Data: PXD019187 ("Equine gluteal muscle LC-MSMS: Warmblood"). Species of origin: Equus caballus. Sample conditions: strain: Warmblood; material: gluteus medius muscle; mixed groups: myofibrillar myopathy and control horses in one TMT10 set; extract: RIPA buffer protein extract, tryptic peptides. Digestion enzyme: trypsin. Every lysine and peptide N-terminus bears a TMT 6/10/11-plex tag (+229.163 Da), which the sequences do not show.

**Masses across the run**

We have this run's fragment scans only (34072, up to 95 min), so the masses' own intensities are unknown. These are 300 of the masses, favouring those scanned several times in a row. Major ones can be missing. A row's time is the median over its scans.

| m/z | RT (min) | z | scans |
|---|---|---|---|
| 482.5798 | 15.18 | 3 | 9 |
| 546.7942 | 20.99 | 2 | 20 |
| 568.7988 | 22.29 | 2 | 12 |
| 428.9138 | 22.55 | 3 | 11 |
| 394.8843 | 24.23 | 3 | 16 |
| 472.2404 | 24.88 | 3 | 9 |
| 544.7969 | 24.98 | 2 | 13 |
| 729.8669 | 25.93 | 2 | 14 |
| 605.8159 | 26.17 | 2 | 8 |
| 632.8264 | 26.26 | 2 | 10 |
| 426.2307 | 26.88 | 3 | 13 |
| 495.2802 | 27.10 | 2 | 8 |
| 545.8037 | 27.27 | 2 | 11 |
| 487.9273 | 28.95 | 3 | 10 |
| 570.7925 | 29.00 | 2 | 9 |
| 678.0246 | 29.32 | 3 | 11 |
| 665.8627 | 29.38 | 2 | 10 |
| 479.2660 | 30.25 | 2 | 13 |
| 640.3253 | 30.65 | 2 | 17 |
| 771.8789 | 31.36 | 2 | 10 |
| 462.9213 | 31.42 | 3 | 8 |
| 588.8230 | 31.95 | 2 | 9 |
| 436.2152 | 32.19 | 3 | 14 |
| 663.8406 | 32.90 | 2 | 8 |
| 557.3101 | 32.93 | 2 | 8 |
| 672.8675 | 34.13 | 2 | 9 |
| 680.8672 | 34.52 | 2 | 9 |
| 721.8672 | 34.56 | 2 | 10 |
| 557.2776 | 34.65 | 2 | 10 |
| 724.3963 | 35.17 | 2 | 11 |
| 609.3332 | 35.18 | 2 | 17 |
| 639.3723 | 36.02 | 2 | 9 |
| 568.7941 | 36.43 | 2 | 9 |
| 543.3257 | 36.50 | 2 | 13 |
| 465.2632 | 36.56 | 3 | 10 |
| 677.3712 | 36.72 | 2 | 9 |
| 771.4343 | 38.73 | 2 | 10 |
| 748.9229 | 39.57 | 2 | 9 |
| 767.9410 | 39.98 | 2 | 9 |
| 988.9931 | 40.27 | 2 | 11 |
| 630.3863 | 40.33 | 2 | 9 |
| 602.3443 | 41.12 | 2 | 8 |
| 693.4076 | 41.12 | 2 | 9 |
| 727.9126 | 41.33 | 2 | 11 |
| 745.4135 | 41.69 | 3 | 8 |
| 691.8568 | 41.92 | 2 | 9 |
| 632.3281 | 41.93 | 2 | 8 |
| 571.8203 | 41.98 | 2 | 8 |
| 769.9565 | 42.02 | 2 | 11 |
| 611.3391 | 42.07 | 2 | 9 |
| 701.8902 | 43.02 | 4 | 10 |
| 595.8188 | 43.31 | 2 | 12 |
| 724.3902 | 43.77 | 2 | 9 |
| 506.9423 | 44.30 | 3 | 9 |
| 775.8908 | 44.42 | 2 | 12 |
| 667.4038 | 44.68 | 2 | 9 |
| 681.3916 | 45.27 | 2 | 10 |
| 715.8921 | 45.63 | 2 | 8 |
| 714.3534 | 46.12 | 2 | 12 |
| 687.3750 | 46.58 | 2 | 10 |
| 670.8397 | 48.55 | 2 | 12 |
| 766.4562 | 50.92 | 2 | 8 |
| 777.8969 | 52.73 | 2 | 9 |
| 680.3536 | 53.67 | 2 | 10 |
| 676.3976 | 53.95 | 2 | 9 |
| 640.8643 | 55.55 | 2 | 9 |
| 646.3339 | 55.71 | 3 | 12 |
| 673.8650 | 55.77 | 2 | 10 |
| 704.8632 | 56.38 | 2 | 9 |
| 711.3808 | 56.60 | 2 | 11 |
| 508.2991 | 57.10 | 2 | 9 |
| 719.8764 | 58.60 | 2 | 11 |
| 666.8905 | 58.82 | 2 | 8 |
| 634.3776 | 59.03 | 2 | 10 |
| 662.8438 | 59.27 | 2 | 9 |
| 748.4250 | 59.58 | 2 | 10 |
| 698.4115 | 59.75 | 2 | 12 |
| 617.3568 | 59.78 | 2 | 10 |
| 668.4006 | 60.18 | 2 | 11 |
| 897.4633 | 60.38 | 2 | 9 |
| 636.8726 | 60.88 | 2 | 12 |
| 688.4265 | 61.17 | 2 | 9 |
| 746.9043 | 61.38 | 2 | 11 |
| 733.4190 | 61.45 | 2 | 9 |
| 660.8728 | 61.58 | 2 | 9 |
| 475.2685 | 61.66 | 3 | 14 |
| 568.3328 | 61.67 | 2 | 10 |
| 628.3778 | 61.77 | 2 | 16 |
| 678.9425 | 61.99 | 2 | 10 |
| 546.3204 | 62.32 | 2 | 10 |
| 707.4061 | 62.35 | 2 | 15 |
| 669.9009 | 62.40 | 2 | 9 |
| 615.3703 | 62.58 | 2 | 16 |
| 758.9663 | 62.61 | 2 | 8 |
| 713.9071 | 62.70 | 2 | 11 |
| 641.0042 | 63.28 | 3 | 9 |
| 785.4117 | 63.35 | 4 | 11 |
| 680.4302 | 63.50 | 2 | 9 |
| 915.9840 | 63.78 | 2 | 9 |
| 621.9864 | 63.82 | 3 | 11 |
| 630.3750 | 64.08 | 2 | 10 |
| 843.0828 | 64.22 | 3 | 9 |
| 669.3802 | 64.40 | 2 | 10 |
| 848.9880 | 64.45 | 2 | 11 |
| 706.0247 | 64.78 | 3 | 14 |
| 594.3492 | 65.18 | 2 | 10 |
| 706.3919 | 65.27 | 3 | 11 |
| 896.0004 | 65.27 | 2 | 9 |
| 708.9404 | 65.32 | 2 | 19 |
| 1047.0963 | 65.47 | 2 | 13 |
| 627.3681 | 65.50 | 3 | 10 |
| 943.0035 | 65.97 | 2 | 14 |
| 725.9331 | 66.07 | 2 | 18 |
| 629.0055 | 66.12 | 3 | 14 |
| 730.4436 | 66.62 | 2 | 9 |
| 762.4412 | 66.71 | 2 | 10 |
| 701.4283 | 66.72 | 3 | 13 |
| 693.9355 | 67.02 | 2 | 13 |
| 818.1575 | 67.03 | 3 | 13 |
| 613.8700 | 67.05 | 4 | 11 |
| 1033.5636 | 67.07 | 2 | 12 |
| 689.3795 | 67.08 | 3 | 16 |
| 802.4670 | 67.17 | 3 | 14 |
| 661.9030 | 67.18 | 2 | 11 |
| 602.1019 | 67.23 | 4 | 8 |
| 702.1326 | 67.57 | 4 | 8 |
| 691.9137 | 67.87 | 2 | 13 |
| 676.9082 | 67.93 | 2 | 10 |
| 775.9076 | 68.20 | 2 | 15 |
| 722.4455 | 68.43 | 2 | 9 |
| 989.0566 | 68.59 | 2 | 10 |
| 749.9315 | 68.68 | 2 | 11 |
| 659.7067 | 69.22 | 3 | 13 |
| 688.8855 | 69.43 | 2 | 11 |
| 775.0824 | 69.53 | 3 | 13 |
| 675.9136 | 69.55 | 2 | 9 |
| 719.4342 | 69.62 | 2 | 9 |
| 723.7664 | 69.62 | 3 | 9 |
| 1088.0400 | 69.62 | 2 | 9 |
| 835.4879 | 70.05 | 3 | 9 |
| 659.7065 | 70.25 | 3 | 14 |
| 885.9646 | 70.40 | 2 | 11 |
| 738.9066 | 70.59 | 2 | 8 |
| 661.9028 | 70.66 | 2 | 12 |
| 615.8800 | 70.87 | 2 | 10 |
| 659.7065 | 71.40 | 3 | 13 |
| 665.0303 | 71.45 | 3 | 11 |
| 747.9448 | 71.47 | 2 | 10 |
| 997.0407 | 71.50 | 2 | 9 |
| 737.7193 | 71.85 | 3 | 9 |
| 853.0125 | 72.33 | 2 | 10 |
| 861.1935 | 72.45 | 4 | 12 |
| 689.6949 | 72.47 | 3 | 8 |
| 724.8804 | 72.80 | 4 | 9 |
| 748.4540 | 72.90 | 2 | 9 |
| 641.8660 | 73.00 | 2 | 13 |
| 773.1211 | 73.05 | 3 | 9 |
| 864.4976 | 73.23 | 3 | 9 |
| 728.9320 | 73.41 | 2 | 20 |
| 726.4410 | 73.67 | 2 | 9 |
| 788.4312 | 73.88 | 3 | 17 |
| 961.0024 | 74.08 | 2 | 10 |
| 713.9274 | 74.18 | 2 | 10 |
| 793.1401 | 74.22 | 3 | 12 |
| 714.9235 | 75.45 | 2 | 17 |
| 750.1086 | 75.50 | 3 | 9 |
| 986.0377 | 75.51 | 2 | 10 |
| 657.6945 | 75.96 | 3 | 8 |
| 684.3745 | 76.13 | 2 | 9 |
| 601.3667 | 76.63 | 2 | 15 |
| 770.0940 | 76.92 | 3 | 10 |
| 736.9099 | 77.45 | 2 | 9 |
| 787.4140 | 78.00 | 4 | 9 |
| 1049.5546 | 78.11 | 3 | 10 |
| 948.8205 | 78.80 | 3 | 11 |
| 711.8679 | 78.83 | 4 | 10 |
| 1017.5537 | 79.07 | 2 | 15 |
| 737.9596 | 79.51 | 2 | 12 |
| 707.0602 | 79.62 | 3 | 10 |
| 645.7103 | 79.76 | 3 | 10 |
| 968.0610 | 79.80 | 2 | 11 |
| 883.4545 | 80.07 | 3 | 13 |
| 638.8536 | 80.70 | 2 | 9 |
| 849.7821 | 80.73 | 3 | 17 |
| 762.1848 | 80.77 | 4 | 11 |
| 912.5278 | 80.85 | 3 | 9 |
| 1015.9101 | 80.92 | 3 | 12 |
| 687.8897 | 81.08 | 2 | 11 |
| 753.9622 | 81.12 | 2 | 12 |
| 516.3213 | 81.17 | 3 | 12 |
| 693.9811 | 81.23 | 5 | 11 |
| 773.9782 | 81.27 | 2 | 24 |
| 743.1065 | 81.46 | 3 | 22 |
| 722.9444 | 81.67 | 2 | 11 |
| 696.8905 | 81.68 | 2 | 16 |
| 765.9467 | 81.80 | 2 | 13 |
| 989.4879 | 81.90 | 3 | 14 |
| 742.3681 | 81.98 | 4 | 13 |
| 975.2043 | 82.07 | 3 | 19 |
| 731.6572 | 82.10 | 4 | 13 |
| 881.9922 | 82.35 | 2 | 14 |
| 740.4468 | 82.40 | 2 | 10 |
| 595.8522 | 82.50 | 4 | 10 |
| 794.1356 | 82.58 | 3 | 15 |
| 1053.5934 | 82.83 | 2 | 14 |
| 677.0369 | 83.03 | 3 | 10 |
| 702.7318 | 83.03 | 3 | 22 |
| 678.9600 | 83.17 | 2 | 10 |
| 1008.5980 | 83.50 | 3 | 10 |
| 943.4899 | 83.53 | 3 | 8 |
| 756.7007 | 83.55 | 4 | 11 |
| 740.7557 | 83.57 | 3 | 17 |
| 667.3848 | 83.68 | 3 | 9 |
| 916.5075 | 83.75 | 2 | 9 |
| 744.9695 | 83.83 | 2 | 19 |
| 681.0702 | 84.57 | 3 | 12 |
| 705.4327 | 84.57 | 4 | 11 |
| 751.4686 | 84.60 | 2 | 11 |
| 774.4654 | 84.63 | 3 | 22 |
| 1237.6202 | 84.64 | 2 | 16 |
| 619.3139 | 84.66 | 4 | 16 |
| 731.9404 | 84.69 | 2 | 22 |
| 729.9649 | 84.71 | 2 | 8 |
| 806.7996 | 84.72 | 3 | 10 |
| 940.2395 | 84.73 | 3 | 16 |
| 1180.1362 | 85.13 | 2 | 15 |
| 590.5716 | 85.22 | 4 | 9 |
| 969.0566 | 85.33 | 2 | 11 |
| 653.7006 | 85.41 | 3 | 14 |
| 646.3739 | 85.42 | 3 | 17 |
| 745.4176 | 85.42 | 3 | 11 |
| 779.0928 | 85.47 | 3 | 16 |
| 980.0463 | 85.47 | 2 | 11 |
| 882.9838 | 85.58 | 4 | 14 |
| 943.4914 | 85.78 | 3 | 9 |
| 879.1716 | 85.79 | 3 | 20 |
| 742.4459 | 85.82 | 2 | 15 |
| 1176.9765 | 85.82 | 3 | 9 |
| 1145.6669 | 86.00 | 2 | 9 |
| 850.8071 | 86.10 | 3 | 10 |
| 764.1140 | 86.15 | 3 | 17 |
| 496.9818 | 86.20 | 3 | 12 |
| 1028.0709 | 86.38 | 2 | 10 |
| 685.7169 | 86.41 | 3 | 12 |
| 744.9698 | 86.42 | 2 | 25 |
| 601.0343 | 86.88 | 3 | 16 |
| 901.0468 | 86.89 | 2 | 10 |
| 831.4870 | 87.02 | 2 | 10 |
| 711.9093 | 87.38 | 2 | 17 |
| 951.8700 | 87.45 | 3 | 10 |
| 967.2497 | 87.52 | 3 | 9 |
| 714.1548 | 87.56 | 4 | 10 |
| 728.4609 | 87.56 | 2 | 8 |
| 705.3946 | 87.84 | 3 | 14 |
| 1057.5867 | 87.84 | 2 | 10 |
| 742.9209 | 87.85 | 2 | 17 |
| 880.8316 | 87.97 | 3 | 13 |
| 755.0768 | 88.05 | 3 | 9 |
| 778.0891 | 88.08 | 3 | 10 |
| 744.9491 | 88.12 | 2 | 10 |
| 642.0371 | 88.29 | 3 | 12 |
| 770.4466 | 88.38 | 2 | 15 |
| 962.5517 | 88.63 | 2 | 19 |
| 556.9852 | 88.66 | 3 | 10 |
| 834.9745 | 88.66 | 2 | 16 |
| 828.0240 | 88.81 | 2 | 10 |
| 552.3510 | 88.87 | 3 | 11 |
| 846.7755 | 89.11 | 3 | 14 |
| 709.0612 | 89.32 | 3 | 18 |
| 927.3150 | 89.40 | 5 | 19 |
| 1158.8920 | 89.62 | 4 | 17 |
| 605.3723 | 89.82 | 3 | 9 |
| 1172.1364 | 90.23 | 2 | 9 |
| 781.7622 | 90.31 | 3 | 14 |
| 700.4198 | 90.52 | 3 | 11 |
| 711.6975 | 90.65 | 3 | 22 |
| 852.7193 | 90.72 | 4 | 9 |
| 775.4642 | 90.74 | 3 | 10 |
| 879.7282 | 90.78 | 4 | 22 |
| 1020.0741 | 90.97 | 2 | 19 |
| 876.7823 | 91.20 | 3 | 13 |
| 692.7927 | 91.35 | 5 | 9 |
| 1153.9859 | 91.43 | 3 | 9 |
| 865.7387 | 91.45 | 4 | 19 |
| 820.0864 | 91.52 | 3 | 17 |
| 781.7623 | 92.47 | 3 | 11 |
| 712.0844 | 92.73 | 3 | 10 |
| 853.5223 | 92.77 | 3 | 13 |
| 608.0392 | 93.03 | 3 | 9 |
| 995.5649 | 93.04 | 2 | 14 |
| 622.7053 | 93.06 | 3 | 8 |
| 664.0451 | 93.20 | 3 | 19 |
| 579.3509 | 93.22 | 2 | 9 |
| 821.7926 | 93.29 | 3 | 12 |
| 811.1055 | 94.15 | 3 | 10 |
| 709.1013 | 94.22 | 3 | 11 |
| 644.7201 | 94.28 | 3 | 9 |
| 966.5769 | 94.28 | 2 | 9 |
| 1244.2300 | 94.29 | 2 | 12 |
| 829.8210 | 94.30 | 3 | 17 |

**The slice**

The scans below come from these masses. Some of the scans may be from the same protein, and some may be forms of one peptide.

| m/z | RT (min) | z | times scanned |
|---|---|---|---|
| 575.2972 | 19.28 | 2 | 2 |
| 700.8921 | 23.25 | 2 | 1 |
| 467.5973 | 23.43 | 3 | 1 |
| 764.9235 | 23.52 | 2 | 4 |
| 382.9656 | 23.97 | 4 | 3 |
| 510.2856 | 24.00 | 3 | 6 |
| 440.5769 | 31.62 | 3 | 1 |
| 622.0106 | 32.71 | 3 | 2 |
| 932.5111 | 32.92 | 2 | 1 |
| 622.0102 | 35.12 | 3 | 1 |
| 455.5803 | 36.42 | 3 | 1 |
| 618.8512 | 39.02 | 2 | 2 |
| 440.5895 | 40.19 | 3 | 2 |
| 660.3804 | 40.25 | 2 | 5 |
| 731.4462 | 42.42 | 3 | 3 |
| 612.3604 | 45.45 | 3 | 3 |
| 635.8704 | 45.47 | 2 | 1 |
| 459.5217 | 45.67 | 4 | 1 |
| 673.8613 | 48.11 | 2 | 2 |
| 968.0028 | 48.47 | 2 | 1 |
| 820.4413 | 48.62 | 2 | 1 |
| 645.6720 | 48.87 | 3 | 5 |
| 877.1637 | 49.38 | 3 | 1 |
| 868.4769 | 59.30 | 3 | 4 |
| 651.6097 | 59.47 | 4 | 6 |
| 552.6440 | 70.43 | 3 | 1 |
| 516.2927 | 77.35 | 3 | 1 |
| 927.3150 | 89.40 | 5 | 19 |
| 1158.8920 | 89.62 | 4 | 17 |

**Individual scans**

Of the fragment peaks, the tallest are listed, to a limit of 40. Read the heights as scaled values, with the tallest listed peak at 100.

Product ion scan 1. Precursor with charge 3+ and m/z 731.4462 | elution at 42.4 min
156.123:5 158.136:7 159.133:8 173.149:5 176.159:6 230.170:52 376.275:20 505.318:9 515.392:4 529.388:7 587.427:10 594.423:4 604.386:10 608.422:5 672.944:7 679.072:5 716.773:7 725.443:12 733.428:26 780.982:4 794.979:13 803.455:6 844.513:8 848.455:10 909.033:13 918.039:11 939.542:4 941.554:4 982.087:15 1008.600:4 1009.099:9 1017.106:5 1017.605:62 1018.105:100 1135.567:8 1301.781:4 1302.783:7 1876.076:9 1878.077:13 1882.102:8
Best candidate: KLKGTEDEVEK (very high)
Protein: Tropomyosin 2 (TPM2, A0A3Q2H546)
What each peak is: 230.170 -> intact tag; 376.275 -> y1; 505.318 -> y2; 529.388 -> b3++; 587.427 -> b1; 604.386 -> y3; 608.422 -> b5++; 672.944 -> b6++; 725.443 -> precursor-H2O+++; 733.428 -> y4; 794.979 -> b8++; 803.455 -> y10++; 844.513 -> b9++; 848.455 -> y5; 909.033 -> b10++; 1135.567 -> y8

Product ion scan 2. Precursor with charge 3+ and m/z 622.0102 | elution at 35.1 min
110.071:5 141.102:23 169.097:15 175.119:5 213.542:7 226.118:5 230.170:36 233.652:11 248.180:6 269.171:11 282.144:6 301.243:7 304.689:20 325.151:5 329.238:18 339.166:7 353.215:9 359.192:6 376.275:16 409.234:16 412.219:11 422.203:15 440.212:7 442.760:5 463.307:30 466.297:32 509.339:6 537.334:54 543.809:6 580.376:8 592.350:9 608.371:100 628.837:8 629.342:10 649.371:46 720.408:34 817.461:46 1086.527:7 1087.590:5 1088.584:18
Best candidate: VHAAPPSGTPAGESK (very high)
Protein: 14 kDa phosphohistidine phosphatase (MAMDC4, A0A3Q2I7A4)
What each peak is: 110.071 -> Imm-H; 141.102 -> internal AP-CO; 169.097 -> internal AP; 226.118 -> internal PAG; 230.170 -> intact tag; 233.652 -> b2++; 269.171 -> b3++; 282.144 -> internal PPS; 301.243 -> a1; 304.689 -> b4++; 329.238 -> b1; 339.166 -> internal PPSG; 353.215 -> b5++; 376.275 -> y1; 409.234 -> y6++; 440.212 -> internal PPSGT; 463.307 -> y2; 466.297 -> b2; 509.339 -> a3; 537.334 -> b3; 580.376 -> a4; 592.350 -> y3; 608.371 -> b4; 628.837 -> y11++; 629.342 -> y11++ M+1; 649.371 -> y4; 720.408 -> y5; 817.461 -> y6

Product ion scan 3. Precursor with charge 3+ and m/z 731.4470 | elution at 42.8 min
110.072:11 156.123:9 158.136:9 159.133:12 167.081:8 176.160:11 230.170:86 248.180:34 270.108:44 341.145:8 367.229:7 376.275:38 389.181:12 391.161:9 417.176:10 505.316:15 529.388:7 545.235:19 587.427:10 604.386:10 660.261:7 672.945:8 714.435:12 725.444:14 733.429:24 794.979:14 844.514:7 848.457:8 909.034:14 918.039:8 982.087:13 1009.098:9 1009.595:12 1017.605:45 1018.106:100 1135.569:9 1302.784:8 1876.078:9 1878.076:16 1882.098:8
The same precursor as scan 1 and at about the same time. Recurring here: that scan's b9++, b10++, y1, y2, y3, y4, y5 and y8.
Best candidate: KLKGTEDEVEK (very high)
Protein: Tropomyosin 2 (TPM2, A0A3Q2H546)
What each peak is: 230.170 -> intact tag; 376.275 -> y1; 505.316 -> y2; 529.388 -> b3++; 587.427 -> b1; 604.386 -> y3; 672.945 -> b6++; 725.444 -> precursor-H2O+++; 733.429 -> y4; 794.979 -> b8++; 844.514 -> b9++; 848.457 -> y5; 909.034 -> b10++; 1135.569 -> y8

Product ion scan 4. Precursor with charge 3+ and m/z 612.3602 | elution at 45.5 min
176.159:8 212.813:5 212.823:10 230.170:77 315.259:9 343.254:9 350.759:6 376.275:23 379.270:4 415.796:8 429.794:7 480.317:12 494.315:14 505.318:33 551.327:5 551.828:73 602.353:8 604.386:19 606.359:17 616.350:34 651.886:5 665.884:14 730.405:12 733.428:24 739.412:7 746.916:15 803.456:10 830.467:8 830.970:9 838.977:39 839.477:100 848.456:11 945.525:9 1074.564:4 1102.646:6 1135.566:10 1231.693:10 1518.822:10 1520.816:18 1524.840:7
Against scan 1, the neutral mass is about 357.26 Da lighter. The peaks in common include scan 1's y1, y2, y3, y4, y5 and y8. Shifted by that mass, divided by the ion's charge: that scan's b3++ to 350.759 (b2++ here), b5++ to 429.794 (b4++ here), b6++ to 494.315 (b5++ here), b8++ to 616.350 (b7++ here), b9++ to 665.884 (b8++ here).
Best candidate: LKGTEDEVEK (very high)
Protein: Tropomyosin 2 (TPM2, A0A3Q2H546)
What each peak is: 230.170 -> intact tag; 315.259 -> a1; 343.254 -> b1; 350.759 -> b2++; 376.275 -> y1; 379.270 -> b3++; 429.794 -> b4++; 494.315 -> b5++; 505.318 -> y2; 551.828 -> b6++; 604.386 -> y3; 606.359 -> precursor-H2O+++; 616.350 -> b7++; 665.884 -> b8++; 730.405 -> b9++; 733.428 -> y4; 746.916 -> y9++; 848.456 -> y5; 1102.646 -> b6; 1135.566 -> y8; 1231.693 -> b7

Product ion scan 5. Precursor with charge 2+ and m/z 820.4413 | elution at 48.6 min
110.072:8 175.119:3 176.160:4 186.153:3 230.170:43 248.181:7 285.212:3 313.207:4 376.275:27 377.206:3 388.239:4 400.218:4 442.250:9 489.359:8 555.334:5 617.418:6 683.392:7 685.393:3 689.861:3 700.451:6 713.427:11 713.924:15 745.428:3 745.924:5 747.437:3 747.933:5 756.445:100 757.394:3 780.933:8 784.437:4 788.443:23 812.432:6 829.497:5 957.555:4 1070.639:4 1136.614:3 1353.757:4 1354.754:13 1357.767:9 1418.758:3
Best candidate: M(ox)EIQEM(ox)QLK (low) or M(ox)ELQEM(ox)QLK (low)
Protein: Tropomyosin 2 (TPM2, A0A3Q2H546)
What each peak is under the best match: 230.170 -> intact tag; 376.275 -> y1; 377.206 -> b1; 442.250 -> b2-CH4SO; 489.359 -> y2; 555.334 -> b3-CH4SO; 617.418 -> y3; 683.392 -> b4-CH4SO; 700.451 -> y4-CH4SO; 747.437 -> y4-NH3; 788.443 -> precursor-CH4SO++; 812.432 -> b5-CH4SO; 829.497 -> y5-CH4SO; 957.555 -> y6-CH4SO; 1070.639 -> y7-CH4SO

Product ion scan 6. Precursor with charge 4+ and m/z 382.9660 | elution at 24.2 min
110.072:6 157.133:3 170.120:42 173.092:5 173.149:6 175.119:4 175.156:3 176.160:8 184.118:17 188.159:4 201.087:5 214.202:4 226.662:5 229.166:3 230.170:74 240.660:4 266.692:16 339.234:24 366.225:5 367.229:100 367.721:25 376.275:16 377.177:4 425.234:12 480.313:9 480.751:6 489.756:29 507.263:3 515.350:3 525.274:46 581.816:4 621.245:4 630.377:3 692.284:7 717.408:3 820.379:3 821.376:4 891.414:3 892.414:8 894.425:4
Best candidate: HIAEDSDRK (very high)
Protein: Tropomyosin 2 (TPM2, A0A3Q2H546)
What each peak is: 110.072 -> Imm-H; 173.092 -> internal AE-CO; 184.118 -> b1++; 201.087 -> internal AE; 230.170 -> intact tag; 240.660 -> b2++; 266.692 -> y2++; 339.234 -> a1; 367.229 -> b1; 367.721 -> y4++; 376.275 -> y1; 425.234 -> y5++; 480.313 -> b2; 480.751 -> y6-H2O++; 489.756 -> y6++; 515.350 -> y2-NH3; 525.274 -> y7++; 581.816 -> y8++; 630.377 -> y3-NH3; 717.408 -> y4-NH3

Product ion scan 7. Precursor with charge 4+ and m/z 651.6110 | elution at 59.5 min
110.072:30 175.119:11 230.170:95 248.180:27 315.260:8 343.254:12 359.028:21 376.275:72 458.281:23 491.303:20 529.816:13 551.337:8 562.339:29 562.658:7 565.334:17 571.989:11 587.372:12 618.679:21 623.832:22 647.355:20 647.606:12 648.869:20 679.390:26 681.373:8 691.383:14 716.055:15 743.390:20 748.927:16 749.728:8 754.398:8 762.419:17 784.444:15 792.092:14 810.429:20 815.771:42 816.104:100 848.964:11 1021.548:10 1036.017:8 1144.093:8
Best candidate: LDKENAIDRAEQAEADK (low) or LDKENALDRAEQAEADK (low)
Protein: Tropomyosin 2 (TPM2, A0A3Q2H546)
What each peak is under the best match: 230.170 -> intact tag; 315.260 -> a1; 343.254 -> b1; 376.275 -> y1; 458.281 -> b2; 491.303 -> y2; 529.816 -> b5++; 562.339 -> y3; 565.334 -> b6++; 571.989 -> b11+++; 623.832 -> y9++; 647.355 -> precursor-NH3++++; 647.606 -> precursor-NH3++++ M+1; 679.390 -> b8++; 681.373 -> b14+++; 691.383 -> y4; 716.055 -> y15+++; 743.390 -> b16+++; 748.927 -> b9-NH3++; 754.398 -> y16+++; 762.419 -> y5; 784.444 -> b10-NH3++; 848.964 -> b11-NH3++; 1021.548 -> b14++

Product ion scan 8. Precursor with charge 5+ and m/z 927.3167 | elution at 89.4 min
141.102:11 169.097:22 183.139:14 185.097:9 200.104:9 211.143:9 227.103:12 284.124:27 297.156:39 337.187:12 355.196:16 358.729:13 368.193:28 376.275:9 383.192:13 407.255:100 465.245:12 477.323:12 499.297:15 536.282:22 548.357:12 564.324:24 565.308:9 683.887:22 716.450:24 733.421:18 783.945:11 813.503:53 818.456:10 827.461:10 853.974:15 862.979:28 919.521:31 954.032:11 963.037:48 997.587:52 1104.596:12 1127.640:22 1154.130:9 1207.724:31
Best candidate: YRLPPGVDPAAVTSALSPEGVLSIQAAPAPAQAPLPSPPAATK (high)
What each peak is: 141.102 -> internal PA-CO; 169.097 -> internal PA; 200.104 -> internal QA; 211.143 -> internal LP; 227.103 -> internal PE; 284.124 -> internal DPA; 297.156 -> internal PAQ; 337.187 -> internal APAP; 358.729 -> y5++; 368.193 -> internal QAAP; 376.275 -> y1; 383.192 -> internal VDPA; 407.255 -> y6++; 465.245 -> internal PAPAQ; 477.323 -> y2; 499.297 -> y8++; 536.282 -> internal PAPAQA; 548.357 -> y3; 564.324 -> b8++; 683.887 -> b11++; 716.450 -> y5; 733.421 -> b12++; 783.945 -> b13++; 813.503 -> y6; 818.456 -> b14-H2O++; 827.461 -> b14++; 853.974 -> b15-H2O++; 862.979 -> b15++; 919.521 -> b16++; 954.032 -> b17-H2O++; 963.037 -> b17++; 997.587 -> y8; 1104.596 -> b20++; 1127.640 -> b8; 1154.130 -> b21++; 1207.724 -> y10

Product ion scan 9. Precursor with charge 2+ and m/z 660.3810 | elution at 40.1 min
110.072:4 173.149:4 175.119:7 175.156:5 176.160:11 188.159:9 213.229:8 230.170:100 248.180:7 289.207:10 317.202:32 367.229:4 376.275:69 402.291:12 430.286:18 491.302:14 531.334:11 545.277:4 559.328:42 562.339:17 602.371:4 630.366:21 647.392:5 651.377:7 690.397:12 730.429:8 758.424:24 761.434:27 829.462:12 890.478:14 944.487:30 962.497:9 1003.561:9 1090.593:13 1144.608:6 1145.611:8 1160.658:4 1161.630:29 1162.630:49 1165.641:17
Best candidate: SLEAQADK (very high)
Protein: Tropomyosin 2 (TPM2, A0A3Q2H546)
What each peak is: 230.170 -> intact tag; 289.207 -> a1; 317.202 -> b1; 376.275 -> y1; 402.291 -> a2; 430.286 -> b2; 491.302 -> y2; 531.334 -> a3; 559.328 -> b3; 562.339 -> y3; 602.371 -> a4; 630.366 -> b4; 651.377 -> precursor-H2O++; 690.397 -> y4; 730.429 -> a5; 758.424 -> b5; 761.434 -> y5; 829.462 -> b6; 890.478 -> y6; 944.487 -> b7; 1003.561 -> y7

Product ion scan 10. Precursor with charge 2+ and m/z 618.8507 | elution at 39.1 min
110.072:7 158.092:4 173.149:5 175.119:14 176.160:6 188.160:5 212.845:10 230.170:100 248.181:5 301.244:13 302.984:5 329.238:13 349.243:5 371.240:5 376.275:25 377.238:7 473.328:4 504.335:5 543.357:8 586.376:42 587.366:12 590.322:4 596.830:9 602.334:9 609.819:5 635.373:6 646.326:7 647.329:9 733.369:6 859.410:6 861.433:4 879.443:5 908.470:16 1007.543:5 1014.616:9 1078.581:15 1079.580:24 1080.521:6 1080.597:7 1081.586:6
Best candidate: VSGEMQK (very high)
Protein: 14 kDa phosphohistidine phosphatase (MAMDC4, A0A3Q2I7A4)
What each peak is: 230.170 -> intact tag; 301.244 -> a1; 329.238 -> b1; 376.275 -> y1; 504.335 -> y2; 602.334 -> b4; 635.373 -> y3; 733.369 -> b5; 861.433 -> b6; 908.470 -> y6

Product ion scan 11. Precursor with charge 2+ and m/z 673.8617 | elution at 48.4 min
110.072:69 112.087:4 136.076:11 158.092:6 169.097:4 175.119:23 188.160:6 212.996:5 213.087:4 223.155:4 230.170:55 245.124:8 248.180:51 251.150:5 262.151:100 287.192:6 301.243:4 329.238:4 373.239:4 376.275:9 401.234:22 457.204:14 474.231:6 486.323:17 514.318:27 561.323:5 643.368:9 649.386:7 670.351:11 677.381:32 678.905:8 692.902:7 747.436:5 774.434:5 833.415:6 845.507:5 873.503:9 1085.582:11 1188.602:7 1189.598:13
Best candidate: GNIYPVPDSR (very high)
Protein: L-2-hydroxyglutarate dehydrogenase, mitochondrial (L2HGDH, A0A9L0R891)
What each peak is: 112.087 -> Imm-R-NH3; 136.076 -> Imm-Y; 158.092 -> y1-NH3; 175.119 -> y1; 213.087 -> internal PD; 230.170 -> intact tag; 245.124 -> y2-NH3; 262.151 -> y2; 287.192 -> b1; 373.239 -> a2; 401.234 -> b2; 457.204 -> y4-NH3; 474.231 -> y4; 486.323 -> a3; 514.318 -> b3; 649.386 -> a4; 670.351 -> y6; 677.381 -> b4; 774.434 -> b5; 833.415 -> y7; 845.507 -> a6; 873.503 -> b6; 1085.582 -> b8

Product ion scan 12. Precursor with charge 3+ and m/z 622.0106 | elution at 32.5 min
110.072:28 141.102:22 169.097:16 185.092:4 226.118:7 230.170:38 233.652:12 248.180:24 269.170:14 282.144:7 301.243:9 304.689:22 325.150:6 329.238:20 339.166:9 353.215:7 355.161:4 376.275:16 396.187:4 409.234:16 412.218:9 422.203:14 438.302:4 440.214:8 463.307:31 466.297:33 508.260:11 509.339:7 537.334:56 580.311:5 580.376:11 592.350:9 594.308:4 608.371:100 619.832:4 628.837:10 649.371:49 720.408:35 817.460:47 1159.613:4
Same precursor as scan 2, but 3 min earlier. Recurring here: scan 2's y1, y2, y3, y4, y5, y6, y6++ and y11++.
Best candidate: VHAAPPSGTPAGESK (very high)
Protein: 14 kDa phosphohistidine phosphatase (MAMDC4, A0A3Q2I7A4)
What each peak is: 110.072 -> Imm-H; 141.102 -> internal AP-CO; 169.097 -> internal AP; 185.092 -> internal PS; 226.118 -> internal PAG; 230.170 -> intact tag; 233.652 -> b2++; 269.170 -> b3++; 282.144 -> internal PPS; 301.243 -> a1; 304.689 -> b4++; 329.238 -> b1; 339.166 -> internal PPSG; 353.215 -> b5++; 355.161 -> internal PAGE; 376.275 -> y1; 409.234 -> y6++; 438.302 -> a2; 440.214 -> internal PPSGT; 463.307 -> y2; 466.297 -> b2; 509.339 -> a3; 537.334 -> b3; 580.311 -> y10++; 580.376 -> a4; 592.350 -> y3; 608.371 -> b4; 619.832 -> y11-H2O++; 628.837 -> y11++; 649.371 -> y4; 720.408 -> y5; 817.460 -> y6; 1159.613 -> y10

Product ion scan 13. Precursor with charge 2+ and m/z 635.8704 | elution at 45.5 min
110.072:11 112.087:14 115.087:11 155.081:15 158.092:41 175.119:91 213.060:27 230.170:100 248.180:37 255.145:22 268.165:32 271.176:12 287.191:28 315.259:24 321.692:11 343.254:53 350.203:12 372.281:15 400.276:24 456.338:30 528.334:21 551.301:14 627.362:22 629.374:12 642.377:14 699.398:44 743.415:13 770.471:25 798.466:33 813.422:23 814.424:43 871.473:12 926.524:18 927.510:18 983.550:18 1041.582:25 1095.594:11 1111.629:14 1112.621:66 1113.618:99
Best candidate: GLQNGVQGLR (very high)
Protein: L-2-hydroxyglutarate dehydrogenase, mitochondrial (L2HGDH, A0A9L0R891)
What each peak is: 112.087 -> Imm-R-NH3; 158.092 -> y1-NH3; 175.119 -> y1; 230.170 -> intact tag; 271.176 -> y2-NH3; 287.191 -> b1; 372.281 -> a2; 400.276 -> b2; 528.334 -> b3; 627.362 -> precursor-NH3++; 629.374 -> y6; 642.377 -> b4; 699.398 -> b5; 743.415 -> y7; 770.471 -> a6; 798.466 -> b6; 871.473 -> y8; 926.524 -> b7; 983.550 -> b8

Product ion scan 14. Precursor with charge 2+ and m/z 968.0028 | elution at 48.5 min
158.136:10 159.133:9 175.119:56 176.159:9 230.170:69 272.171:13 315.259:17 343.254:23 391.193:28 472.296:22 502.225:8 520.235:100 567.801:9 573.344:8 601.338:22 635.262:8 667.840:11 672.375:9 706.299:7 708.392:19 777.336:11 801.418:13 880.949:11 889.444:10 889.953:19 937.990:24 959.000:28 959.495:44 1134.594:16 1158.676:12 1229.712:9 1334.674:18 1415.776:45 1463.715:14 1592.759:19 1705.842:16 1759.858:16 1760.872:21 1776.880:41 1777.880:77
Best candidate: LEEAEKAADESER (very high)
Protein: Tropomyosin 2 (TPM2, A0A3Q2H546)
What each peak is: 175.119 -> y1; 230.170 -> intact tag; 315.259 -> a1; 343.254 -> b1; 391.193 -> y3; 472.296 -> b2; 502.225 -> y4-H2O; 520.235 -> y4; 567.801 -> y8++; 573.344 -> a3; 601.338 -> b3; 635.262 -> y5; 667.840 -> y10++; 672.375 -> b4; 706.299 -> y6; 708.392 -> b9++; 777.336 -> y7; 801.418 -> b5; 880.949 -> b12++; 959.000 -> precursor-H2O++; 959.495 -> precursor-NH3++; 1134.594 -> y8; 1158.676 -> b6; 1229.712 -> b7; 1334.674 -> y10; 1415.776 -> b9; 1463.715 -> y11; 1592.759 -> y12

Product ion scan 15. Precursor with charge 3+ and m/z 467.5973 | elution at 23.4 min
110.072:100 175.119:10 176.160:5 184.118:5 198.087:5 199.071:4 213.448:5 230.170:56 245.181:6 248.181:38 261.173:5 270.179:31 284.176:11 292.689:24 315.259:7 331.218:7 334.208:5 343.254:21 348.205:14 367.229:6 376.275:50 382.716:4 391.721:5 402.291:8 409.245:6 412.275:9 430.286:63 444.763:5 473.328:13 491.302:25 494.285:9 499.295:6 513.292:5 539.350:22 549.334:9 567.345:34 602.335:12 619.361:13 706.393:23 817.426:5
Best candidate: ISHQSQDK (very high)
Protein: 14 kDa phosphohistidine phosphatase (MAMDC4, A0A3Q2I7A4)
What each peak is: 110.072 -> Imm-H; 230.170 -> intact tag; 284.176 -> b3++; 315.259 -> a1; 343.254 -> b1; 348.205 -> b4++; 376.275 -> y1; 382.716 -> b5-H2O++; 391.721 -> b5++; 402.291 -> a2; 412.275 -> b2-H2O; 430.286 -> b2; 491.302 -> y2; 539.350 -> a3; 549.334 -> b3-H2O; 567.345 -> b3; 602.335 -> y3-NH3; 619.361 -> y3; 706.393 -> y4; 817.426 -> y5-NH3

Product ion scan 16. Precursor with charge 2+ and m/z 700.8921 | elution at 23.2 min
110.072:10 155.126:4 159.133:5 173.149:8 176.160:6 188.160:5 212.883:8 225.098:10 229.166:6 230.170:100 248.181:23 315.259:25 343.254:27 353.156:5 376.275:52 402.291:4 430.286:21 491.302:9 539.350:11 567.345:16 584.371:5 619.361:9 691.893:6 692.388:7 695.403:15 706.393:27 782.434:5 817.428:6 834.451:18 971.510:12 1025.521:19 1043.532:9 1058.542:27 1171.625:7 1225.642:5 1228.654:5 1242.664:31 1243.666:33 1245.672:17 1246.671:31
The same neutral mass as scan 15, in a different charge state and at about the same time. The peaks in common include that scan's b1, b2, b3, y1, y2, y3 and y4.
Best candidate: ISHQSQDK (very high)
Protein: 14 kDa phosphohistidine phosphatase (MAMDC4, A0A3Q2I7A4)
What each peak is: 110.072 -> Imm-H; 225.098 -> internal SH; 230.170 -> intact tag; 315.259 -> a1; 343.254 -> b1; 353.156 -> internal SHQ; 376.275 -> y1; 402.291 -> a2; 430.286 -> b2; 491.302 -> y2; 539.350 -> a3; 567.345 -> b3; 619.361 -> y3; 691.893 -> precursor-H2O++; 692.388 -> precursor-NH3++; 695.403 -> b4; 706.393 -> y4; 782.434 -> b5; 817.428 -> y5-NH3; 834.451 -> y5; 971.510 -> y6; 1025.521 -> b7; 1058.542 -> y7

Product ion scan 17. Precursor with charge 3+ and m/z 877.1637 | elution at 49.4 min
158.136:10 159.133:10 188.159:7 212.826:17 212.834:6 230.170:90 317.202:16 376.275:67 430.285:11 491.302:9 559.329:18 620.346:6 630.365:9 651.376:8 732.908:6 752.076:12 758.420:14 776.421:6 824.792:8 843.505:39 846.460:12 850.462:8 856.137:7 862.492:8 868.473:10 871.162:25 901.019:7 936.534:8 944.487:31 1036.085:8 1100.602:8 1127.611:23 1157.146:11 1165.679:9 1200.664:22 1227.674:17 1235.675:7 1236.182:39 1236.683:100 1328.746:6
Compared with scan 9, this peptide measures about 1309.72 Da heavier. Recurring here: that scan's b1, b2, b3, b4, b5, b7, y1 and y2.
Best candidate: SLEAQADKYSTKEDK (very high)
Protein: Tropomyosin 2 (TPM2, A0A3Q2H546)
What each peak is: 230.170 -> intact tag; 317.202 -> b1; 376.275 -> y1; 430.285 -> b2; 491.302 -> y2; 559.329 -> b3; 620.346 -> y3; 630.365 -> b4; 651.376 -> b8++; 732.908 -> b9++; 758.420 -> b5; 776.421 -> b10++; 843.505 -> y8++; 871.162 -> precursor-H2O+++; 901.019 -> y9++; 936.534 -> y10++; 944.487 -> b7; 1036.085 -> y12++; 1100.602 -> y13++; 1127.611 -> b14++; 1157.146 -> y14++; 1165.679 -> y6; 1328.746 -> y7

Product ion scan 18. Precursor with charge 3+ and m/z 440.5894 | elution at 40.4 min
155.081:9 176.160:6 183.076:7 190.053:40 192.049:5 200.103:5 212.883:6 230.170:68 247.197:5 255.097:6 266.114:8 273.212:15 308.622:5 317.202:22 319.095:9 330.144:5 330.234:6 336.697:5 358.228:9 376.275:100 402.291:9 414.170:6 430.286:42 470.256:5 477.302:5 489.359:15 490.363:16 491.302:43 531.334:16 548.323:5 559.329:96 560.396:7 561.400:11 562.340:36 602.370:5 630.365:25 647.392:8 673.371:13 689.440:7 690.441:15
Same neutral mass as scan 9, at another charge and at about the same time. Recurring here: scan 9's b1, b2, b3, b4, y1, y2 and y3.
Best candidate: SLEAQADK (very high)
Protein: Tropomyosin 2 (TPM2, A0A3Q2H546)
What each peak is: 200.103 -> internal AQ; 230.170 -> intact tag; 317.202 -> b1; 336.697 -> y4-H2O++; 376.275 -> y1; 402.291 -> a2; 430.286 -> b2; 491.302 -> y2; 531.334 -> a3; 559.329 -> b3; 562.340 -> y3; 602.370 -> a4; 630.365 -> b4; 673.371 -> y4-NH3

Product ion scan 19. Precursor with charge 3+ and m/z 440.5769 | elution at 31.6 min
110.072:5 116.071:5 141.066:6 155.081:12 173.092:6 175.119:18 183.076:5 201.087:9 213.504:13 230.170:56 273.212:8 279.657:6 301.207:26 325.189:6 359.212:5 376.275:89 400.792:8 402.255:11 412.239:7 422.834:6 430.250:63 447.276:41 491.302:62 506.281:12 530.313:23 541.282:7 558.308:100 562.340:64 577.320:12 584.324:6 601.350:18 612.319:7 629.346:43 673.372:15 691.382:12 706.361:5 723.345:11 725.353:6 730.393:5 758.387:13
Best candidate: AEQAEADK (very high)
Protein: Tropomyosin 2 (TPM2, A0A3Q2H546)
What each peak is: 173.092 -> internal AE-CO; 183.076 -> internal AE-H2O; 201.087 -> internal AE; 230.170 -> intact tag; 273.212 -> a1; 301.207 -> b1; 376.275 -> y1; 402.255 -> a2; 412.239 -> b2-H2O; 430.250 -> b2; 491.302 -> y2; 530.313 -> a3; 541.282 -> b3-NH3; 558.308 -> b3; 562.340 -> y3; 601.350 -> a4; 612.319 -> b4-NH3; 629.346 -> b4; 673.372 -> y4-H2O; 691.382 -> y4; 730.393 -> a5; 758.387 -> b5

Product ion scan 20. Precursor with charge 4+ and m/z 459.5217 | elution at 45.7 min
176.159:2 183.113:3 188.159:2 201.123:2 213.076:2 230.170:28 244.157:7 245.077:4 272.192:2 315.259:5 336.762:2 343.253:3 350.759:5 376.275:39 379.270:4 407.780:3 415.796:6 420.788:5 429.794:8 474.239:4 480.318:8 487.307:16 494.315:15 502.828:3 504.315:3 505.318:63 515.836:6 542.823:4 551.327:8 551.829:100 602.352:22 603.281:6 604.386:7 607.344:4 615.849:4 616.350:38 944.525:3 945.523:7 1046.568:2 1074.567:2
Same neutral mass as scan 4, in a different charge state and at about the same time. Shared peaks include that scan's b3++, b4++, b5++, b6++, b7++, y1, y2 and y3.
Best candidate: LKGTEDEVEK (very high)
Protein: Tropomyosin 2 (TPM2, A0A3Q2H546)
What each peak is: 230.170 -> intact tag; 244.157 -> y2-H2O++; 245.077 -> internal ED; 315.259 -> a1; 343.253 -> b1; 350.759 -> b2++; 376.275 -> y1; 379.270 -> b3++; 420.788 -> b4-H2O++; 429.794 -> b4++; 487.307 -> y2-H2O; 494.315 -> b5++; 505.318 -> y2; 542.823 -> b6-H2O++; 551.829 -> b6++; 604.386 -> y3; 607.344 -> b7-H2O++; 616.350 -> b7++

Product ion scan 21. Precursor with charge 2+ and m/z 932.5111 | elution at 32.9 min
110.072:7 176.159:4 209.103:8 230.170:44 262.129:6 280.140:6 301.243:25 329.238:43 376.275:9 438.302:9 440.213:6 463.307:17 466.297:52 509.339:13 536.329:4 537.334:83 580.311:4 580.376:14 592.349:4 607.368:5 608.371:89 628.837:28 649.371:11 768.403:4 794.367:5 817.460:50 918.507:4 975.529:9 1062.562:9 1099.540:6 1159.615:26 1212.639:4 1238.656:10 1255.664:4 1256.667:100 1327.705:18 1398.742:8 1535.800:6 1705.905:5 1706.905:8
The same neutral mass as scan 2, at another charge, but 2 min earlier. The peaks in common include that scan's b3, b4, y1, y2, y3, y4, y6 and y11++.
Best candidate: VHAAPPSGTPAGESK (very high)
Protein: 14 kDa phosphohistidine phosphatase (MAMDC4, A0A3Q2I7A4)
What each peak is: 110.072 -> Imm-H; 209.103 -> internal HA; 230.170 -> intact tag; 280.140 -> internal HAA; 301.243 -> a1; 329.238 -> b1; 376.275 -> y1; 438.302 -> a2; 440.213 -> internal PPSGT; 463.307 -> y2; 466.297 -> b2; 509.339 -> a3; 537.334 -> b3; 580.311 -> y10++; 580.376 -> a4; 592.349 -> y3; 608.371 -> b4; 628.837 -> y11++; 649.371 -> y4; 768.403 -> y14++; 817.460 -> y6; 918.507 -> y7; 975.529 -> y8; 1062.562 -> y9; 1159.615 -> y10; 1238.656 -> y11-H2O; 1256.667 -> y11; 1327.705 -> y12; 1398.742 -> y13; 1535.800 -> y14

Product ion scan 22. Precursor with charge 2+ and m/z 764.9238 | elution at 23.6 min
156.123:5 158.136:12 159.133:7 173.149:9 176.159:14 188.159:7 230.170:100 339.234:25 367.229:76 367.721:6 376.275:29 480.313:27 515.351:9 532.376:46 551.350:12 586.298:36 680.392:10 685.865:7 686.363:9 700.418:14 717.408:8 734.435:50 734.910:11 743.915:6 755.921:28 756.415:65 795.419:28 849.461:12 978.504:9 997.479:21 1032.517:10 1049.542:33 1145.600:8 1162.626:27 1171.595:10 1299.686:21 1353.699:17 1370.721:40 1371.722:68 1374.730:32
The same neutral mass as scan 6, at another charge. Shared peaks include that scan's b1, b2, y1 and y4++.
Best candidate: HIAEDSDRK (very high)
Protein: Tropomyosin 2 (TPM2, A0A3Q2H546)
What each peak is: 230.170 -> intact tag; 339.234 -> a1; 367.229 -> b1; 367.721 -> y4++; 376.275 -> y1; 480.313 -> b2; 515.351 -> y2-NH3; 532.376 -> y2; 551.350 -> b3; 680.392 -> b4; 717.408 -> y4-NH3; 734.435 -> y4; 755.921 -> precursor-H2O++; 756.415 -> precursor-NH3++; 795.419 -> b5; 849.461 -> y5; 978.504 -> y6; 997.479 -> b7; 1032.517 -> y7-NH3; 1049.542 -> y7; 1145.600 -> y8-NH3; 1162.626 -> y8

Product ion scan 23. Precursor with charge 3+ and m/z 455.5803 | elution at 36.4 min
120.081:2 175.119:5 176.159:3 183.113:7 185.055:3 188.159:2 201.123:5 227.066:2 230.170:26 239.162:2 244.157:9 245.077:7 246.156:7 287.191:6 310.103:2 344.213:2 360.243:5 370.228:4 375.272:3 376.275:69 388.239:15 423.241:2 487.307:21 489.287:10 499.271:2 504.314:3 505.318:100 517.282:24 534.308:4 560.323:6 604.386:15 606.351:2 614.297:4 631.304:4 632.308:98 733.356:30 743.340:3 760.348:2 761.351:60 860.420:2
Compared with scan 20, this peptide measures about 470.34 Da lighter. Recurring here: scan 20's y1, y2 and y3.
Best candidate: GTEDEVEK (very high)
Protein: Tropomyosin 2 (TPM2, A0A3Q2H546)
What each peak is: 227.066 -> internal ED-H2O; 230.170 -> intact tag; 244.157 -> y2-H2O++; 245.077 -> internal ED; 287.191 -> b1; 360.243 -> a2; 370.228 -> b2-H2O; 376.275 -> y1; 388.239 -> b2; 487.307 -> y2-H2O; 489.287 -> a3; 499.271 -> b3-H2O; 505.318 -> y2; 517.282 -> b3; 604.386 -> y3; 614.297 -> b4-H2O; 632.308 -> b4; 733.356 -> a5; 743.340 -> b5-H2O; 761.351 -> b5; 860.420 -> b6

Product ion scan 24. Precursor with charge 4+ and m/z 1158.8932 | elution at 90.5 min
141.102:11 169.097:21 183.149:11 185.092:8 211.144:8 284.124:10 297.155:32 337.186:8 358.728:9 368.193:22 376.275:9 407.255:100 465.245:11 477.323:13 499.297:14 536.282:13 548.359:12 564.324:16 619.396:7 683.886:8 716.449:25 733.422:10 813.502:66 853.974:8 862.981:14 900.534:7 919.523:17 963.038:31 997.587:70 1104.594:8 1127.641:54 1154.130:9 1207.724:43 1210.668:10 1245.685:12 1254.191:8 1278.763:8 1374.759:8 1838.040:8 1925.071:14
The same neutral mass as scan 8, in a different charge state. Recurring here: that scan's y3, y5, y5++, y6, y6++, y8, y8++ and y10.
Best candidate: YRLPPGVDPAAVTSALSPEGVLSIQAAPAPAQAPLPSPPAATK (high)
What each peak is: 141.102 -> internal PA-CO; 169.097 -> internal PA; 183.149 -> internal LP-CO; 185.092 -> internal SP; 211.144 -> internal LP; 284.124 -> internal DPA; 297.155 -> internal PAQ; 337.186 -> internal APAP; 358.728 -> y5++; 368.193 -> internal QAAP; 376.275 -> y1; 407.255 -> y6++; 465.245 -> internal PAPAQ; 477.323 -> y2; 499.297 -> y8++; 536.282 -> internal PAPAQA; 548.359 -> y3; 564.324 -> b8++; 619.396 -> y4; 683.886 -> b11++; 716.449 -> y5; 733.422 -> b12++; 813.502 -> y6; 853.974 -> b15-H2O++; 862.981 -> b15++; 900.534 -> y7; 919.523 -> b16++; 963.038 -> b17++; 997.587 -> y8; 1104.594 -> b20++; 1127.641 -> b8; 1154.130 -> b21++; 1207.724 -> y10; 1210.668 -> b22++; 1245.685 -> b23-NH3++; 1254.191 -> b23++; 1278.763 -> y11; 1374.759 -> b25++; 1838.040 -> b16; 1925.071 -> b17

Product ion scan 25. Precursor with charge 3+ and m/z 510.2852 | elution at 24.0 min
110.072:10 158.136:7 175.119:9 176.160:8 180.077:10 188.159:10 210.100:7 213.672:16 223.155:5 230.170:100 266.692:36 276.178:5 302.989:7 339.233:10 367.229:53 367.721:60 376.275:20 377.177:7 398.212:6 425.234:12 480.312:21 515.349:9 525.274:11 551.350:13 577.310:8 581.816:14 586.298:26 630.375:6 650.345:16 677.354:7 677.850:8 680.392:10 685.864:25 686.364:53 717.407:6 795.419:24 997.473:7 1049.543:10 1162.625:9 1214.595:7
Same neutral mass as scan 22, at another charge and at about the same time. The peaks in common include scan 22's b3, b4, b5, b7, y1, y4++, y7 and y8.
Best candidate: HIAEDSDRK (very high)
Protein: Tropomyosin 2 (TPM2, A0A3Q2H546)
What each peak is: 110.072 -> Imm-H; 230.170 -> intact tag; 266.692 -> y2++; 276.178 -> b3++; 339.233 -> a1; 367.229 -> b1; 367.721 -> y4++; 376.275 -> y1; 398.212 -> b5++; 425.234 -> y5++; 480.312 -> b2; 515.349 -> y2-NH3; 525.274 -> y7++; 551.350 -> b3; 581.816 -> y8++; 630.375 -> y3-NH3; 680.392 -> b4; 717.407 -> y4-NH3; 795.419 -> b5; 997.473 -> b7; 1049.543 -> y7; 1162.625 -> y8

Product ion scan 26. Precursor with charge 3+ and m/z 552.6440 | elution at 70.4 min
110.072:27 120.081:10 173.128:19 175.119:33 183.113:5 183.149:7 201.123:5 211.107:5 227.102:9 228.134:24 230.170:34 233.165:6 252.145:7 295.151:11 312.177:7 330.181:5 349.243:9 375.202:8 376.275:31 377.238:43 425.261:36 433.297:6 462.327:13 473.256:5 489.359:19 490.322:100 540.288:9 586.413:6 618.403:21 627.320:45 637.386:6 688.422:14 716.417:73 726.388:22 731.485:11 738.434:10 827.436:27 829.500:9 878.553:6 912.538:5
Best candidate: FIPEITVSDIHR (very high)
Protein: L-2-hydroxyglutarate dehydrogenase, mitochondrial (L2HGDH, A0A9L0R891)
What each peak is: 110.072 -> Imm-H; 120.081 -> Imm-F; 173.128 -> internal TV-CO; 175.119 -> y1; 183.113 -> internal TV-H2O; 201.123 -> internal TV; 227.102 -> internal PE; 230.170 -> intact tag; 295.151 -> y2-NH3; 312.177 -> y2; 349.243 -> a1; 377.238 -> b1; 425.261 -> y3; 462.327 -> a2; 490.322 -> b2; 540.288 -> y4; 627.320 -> y5; 688.422 -> a4; 716.417 -> b4; 726.388 -> y6; 827.436 -> y7; 829.500 -> b5; 912.538 -> b6-H2O

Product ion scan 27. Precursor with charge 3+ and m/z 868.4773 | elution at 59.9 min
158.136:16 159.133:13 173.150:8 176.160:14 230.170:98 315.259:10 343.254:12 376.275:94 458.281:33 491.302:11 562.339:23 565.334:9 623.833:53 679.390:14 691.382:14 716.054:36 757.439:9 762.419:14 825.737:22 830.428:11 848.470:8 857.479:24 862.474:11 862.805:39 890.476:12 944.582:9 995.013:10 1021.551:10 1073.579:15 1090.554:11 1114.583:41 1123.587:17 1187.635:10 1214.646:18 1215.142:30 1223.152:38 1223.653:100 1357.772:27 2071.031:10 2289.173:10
Best candidate: LDKENAIDRAEQAEADK (low) or LDKENALDRAEQAEADK (low)
Protein: Tropomyosin 2 (TPM2, A0A3Q2H546)
What each peak is under the best match: 230.170 -> intact tag; 315.259 -> a1; 343.254 -> b1; 376.275 -> y1; 458.281 -> b2; 491.302 -> y2; 562.339 -> y3; 565.334 -> b6++; 623.833 -> y9++; 679.390 -> b8++; 691.382 -> y4; 716.054 -> y15+++; 757.439 -> b9++; 762.419 -> y5; 830.428 -> y13++; 848.470 -> b11-H2O++; 857.479 -> b11++; 862.474 -> precursor-H2O+++; 862.805 -> precursor-NH3+++; 890.476 -> y6; 944.582 -> b4; 1021.551 -> b14++; 1073.579 -> y15++; 1090.554 -> y8; 1114.583 -> b16++; 1357.772 -> b8

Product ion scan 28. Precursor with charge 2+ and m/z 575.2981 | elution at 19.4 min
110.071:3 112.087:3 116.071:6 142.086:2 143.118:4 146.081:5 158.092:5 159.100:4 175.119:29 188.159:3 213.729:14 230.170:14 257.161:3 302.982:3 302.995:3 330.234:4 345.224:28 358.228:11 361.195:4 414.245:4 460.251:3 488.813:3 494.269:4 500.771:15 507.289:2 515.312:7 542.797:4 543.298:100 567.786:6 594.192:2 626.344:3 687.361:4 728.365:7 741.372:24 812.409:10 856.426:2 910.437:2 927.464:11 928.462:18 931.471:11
Best candidate: QMAEDLGR selected as M+1 (low)
What each peak is: 112.087 -> Imm-R-NH3; 158.092 -> y1-NH3; 175.119 -> y1; 230.170 -> intact tag; 330.234 -> a1; 345.224 -> y3; 358.228 -> b1; 460.251 -> y4

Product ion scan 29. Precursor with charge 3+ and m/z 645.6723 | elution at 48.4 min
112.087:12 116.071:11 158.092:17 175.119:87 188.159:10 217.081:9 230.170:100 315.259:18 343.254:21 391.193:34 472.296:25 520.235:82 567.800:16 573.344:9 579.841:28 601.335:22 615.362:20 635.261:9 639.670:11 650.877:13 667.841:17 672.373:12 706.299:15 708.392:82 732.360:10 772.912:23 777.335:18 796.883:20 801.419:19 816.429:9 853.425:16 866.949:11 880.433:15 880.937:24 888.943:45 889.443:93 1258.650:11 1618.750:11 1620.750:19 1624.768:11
Same neutral mass as scan 14, at another charge and at about the same time. The peaks in common include that scan's y1, y3, y4, y5, y6, y7, y8++ and y10++.
Best candidate: LEEAEKAADESER (very high)
Protein: Tropomyosin 2 (TPM2, A0A3Q2H546)
What each peak is: 112.087 -> Imm-R-NH3; 158.092 -> y1-NH3; 175.119 -> y1; 217.081 -> internal ES; 230.170 -> intact tag; 315.259 -> a1; 343.254 -> b1; 391.193 -> y3; 472.296 -> b2; 520.235 -> y4; 567.800 -> y8++; 573.344 -> a3; 579.841 -> b6++; 601.335 -> b3; 615.362 -> b7++; 635.261 -> y5; 639.670 -> precursor-H2O+++; 650.877 -> b8++; 667.841 -> y10++; 672.373 -> b4; 706.299 -> y6; 708.392 -> b9++; 732.360 -> y11++; 772.912 -> b10++; 777.335 -> y7; 796.883 -> y12++; 801.419 -> b5; 816.429 -> b11++

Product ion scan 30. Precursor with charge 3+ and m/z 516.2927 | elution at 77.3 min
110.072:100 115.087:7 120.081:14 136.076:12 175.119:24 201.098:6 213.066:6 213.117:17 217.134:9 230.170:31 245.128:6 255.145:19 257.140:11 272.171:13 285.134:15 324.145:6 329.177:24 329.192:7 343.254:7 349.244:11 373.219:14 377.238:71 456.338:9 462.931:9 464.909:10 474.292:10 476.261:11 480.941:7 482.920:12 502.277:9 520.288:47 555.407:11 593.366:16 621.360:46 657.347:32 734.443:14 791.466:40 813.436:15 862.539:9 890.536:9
Best candidate: FPFLGVHFTPR (very high)
Protein: L-2-hydroxyglutarate dehydrogenase, mitochondrial (L2HGDH, A0A9L0R891)
What each peak is: 110.072 -> Imm-H; 120.081 -> Imm-F; 175.119 -> y1; 217.134 -> internal PF-CO; 230.170 -> intact tag; 245.128 -> internal PF; 255.145 -> y2-NH3; 257.140 -> internal HF-CO; 272.171 -> y2; 285.134 -> internal HF; 329.177 -> y5++; 349.244 -> a1; 373.219 -> y3; 377.238 -> b1; 474.292 -> b2; 502.277 -> y4-H2O; 520.288 -> y4; 593.366 -> a3; 621.360 -> b3; 657.347 -> y5; 734.443 -> b4; 791.466 -> b5; 813.436 -> y7; 862.539 -> a6; 890.536 -> b6

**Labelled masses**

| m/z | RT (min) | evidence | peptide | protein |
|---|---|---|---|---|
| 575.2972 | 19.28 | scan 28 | QMAEDLGR selected as M+1 (only a guess) | - |
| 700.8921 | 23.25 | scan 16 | ISHQSQDK | MAMDC4 |
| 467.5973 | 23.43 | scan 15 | ISHQSQDK | MAMDC4 |
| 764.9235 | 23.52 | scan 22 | HIAEDSDRK | TPM2 |
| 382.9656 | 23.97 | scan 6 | HIAEDSDRK | TPM2 |
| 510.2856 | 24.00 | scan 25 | HIAEDSDRK | TPM2 |
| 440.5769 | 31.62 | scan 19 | AEQAEADK | TPM2 |
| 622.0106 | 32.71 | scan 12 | VHAAPPSGTPAGESK | MAMDC4 |
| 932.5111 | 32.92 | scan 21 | VHAAPPSGTPAGESK | MAMDC4 |
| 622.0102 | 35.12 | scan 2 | VHAAPPSGTPAGESK | MAMDC4 |
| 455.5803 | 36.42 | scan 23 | GTEDEVEK | TPM2 |
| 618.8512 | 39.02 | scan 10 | VSGEMQK | MAMDC4 |
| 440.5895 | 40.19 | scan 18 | SLEAQADK | TPM2 |
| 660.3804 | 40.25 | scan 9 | SLEAQADK | TPM2 |
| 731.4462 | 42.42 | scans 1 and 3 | KLKGTEDEVEK | TPM2 |
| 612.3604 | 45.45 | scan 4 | LKGTEDEVEK | TPM2 |
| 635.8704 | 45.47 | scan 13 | GLQNGVQGLR | L2HGDH |
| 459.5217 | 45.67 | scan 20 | LKGTEDEVEK | TPM2 |
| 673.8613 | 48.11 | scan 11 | GNIYPVPDSR | L2HGDH |
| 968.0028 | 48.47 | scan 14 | LEEAEKAADESER | TPM2 |
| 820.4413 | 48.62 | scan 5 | M(ox)EIQEM(ox)QLK (I or L uncertain) | TPM2 |
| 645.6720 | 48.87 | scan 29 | LEEAEKAADESER | TPM2 |
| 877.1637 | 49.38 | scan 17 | SLEAQADKYSTKEDK | TPM2 |
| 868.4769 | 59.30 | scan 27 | LDKENAIDRAEQAEADK (I or L uncertain) | TPM2 |
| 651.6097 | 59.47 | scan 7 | LDKENAIDRAEQAEADK (I or L uncertain) | TPM2 |
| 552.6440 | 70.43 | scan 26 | FIPEITVSDIHR | L2HGDH |
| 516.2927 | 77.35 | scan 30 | FPFLGVHFTPR | L2HGDH |
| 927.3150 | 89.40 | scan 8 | YRLPPGVDPAAVTSALSPEGVLSIQAAPAPAQAPLPSPPAATK | - |
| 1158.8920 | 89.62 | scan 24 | YRLPPGVDPAAVTSALSPEGVLSIQAAPAPAQAPLPSPPAATK | - |

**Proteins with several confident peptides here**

- Scans 1, 3, 4, 5, 6, 7, 9, 14, 17, 18, 19, 20, 22, 23, 25, 27 and 29: 10 peptides of Tropomyosin 2 (TPM2, A0A3Q2H546). These scans cover residues 38-54, 74-84, 138-150, 166-174, 178-186 and 231-245 of its 309 residues.
- Scans 2, 10, 12, 15, 16 and 21: 3 peptides of 14 kDa phosphohistidine phosphatase (MAMDC4, A0A3Q2I7A4). These scans cover residues 27-41, 60-66 and 79-86 of its 125 residues.
- Scans 11, 13, 26 and 30: 4 peptides of L-2-hydroxyglutarate dehydrogenase, mitochondrial (L2HGDH, A0A9L0R891). These scans cover residues 351-360, 493-513 and 583-594 of its 658 residues.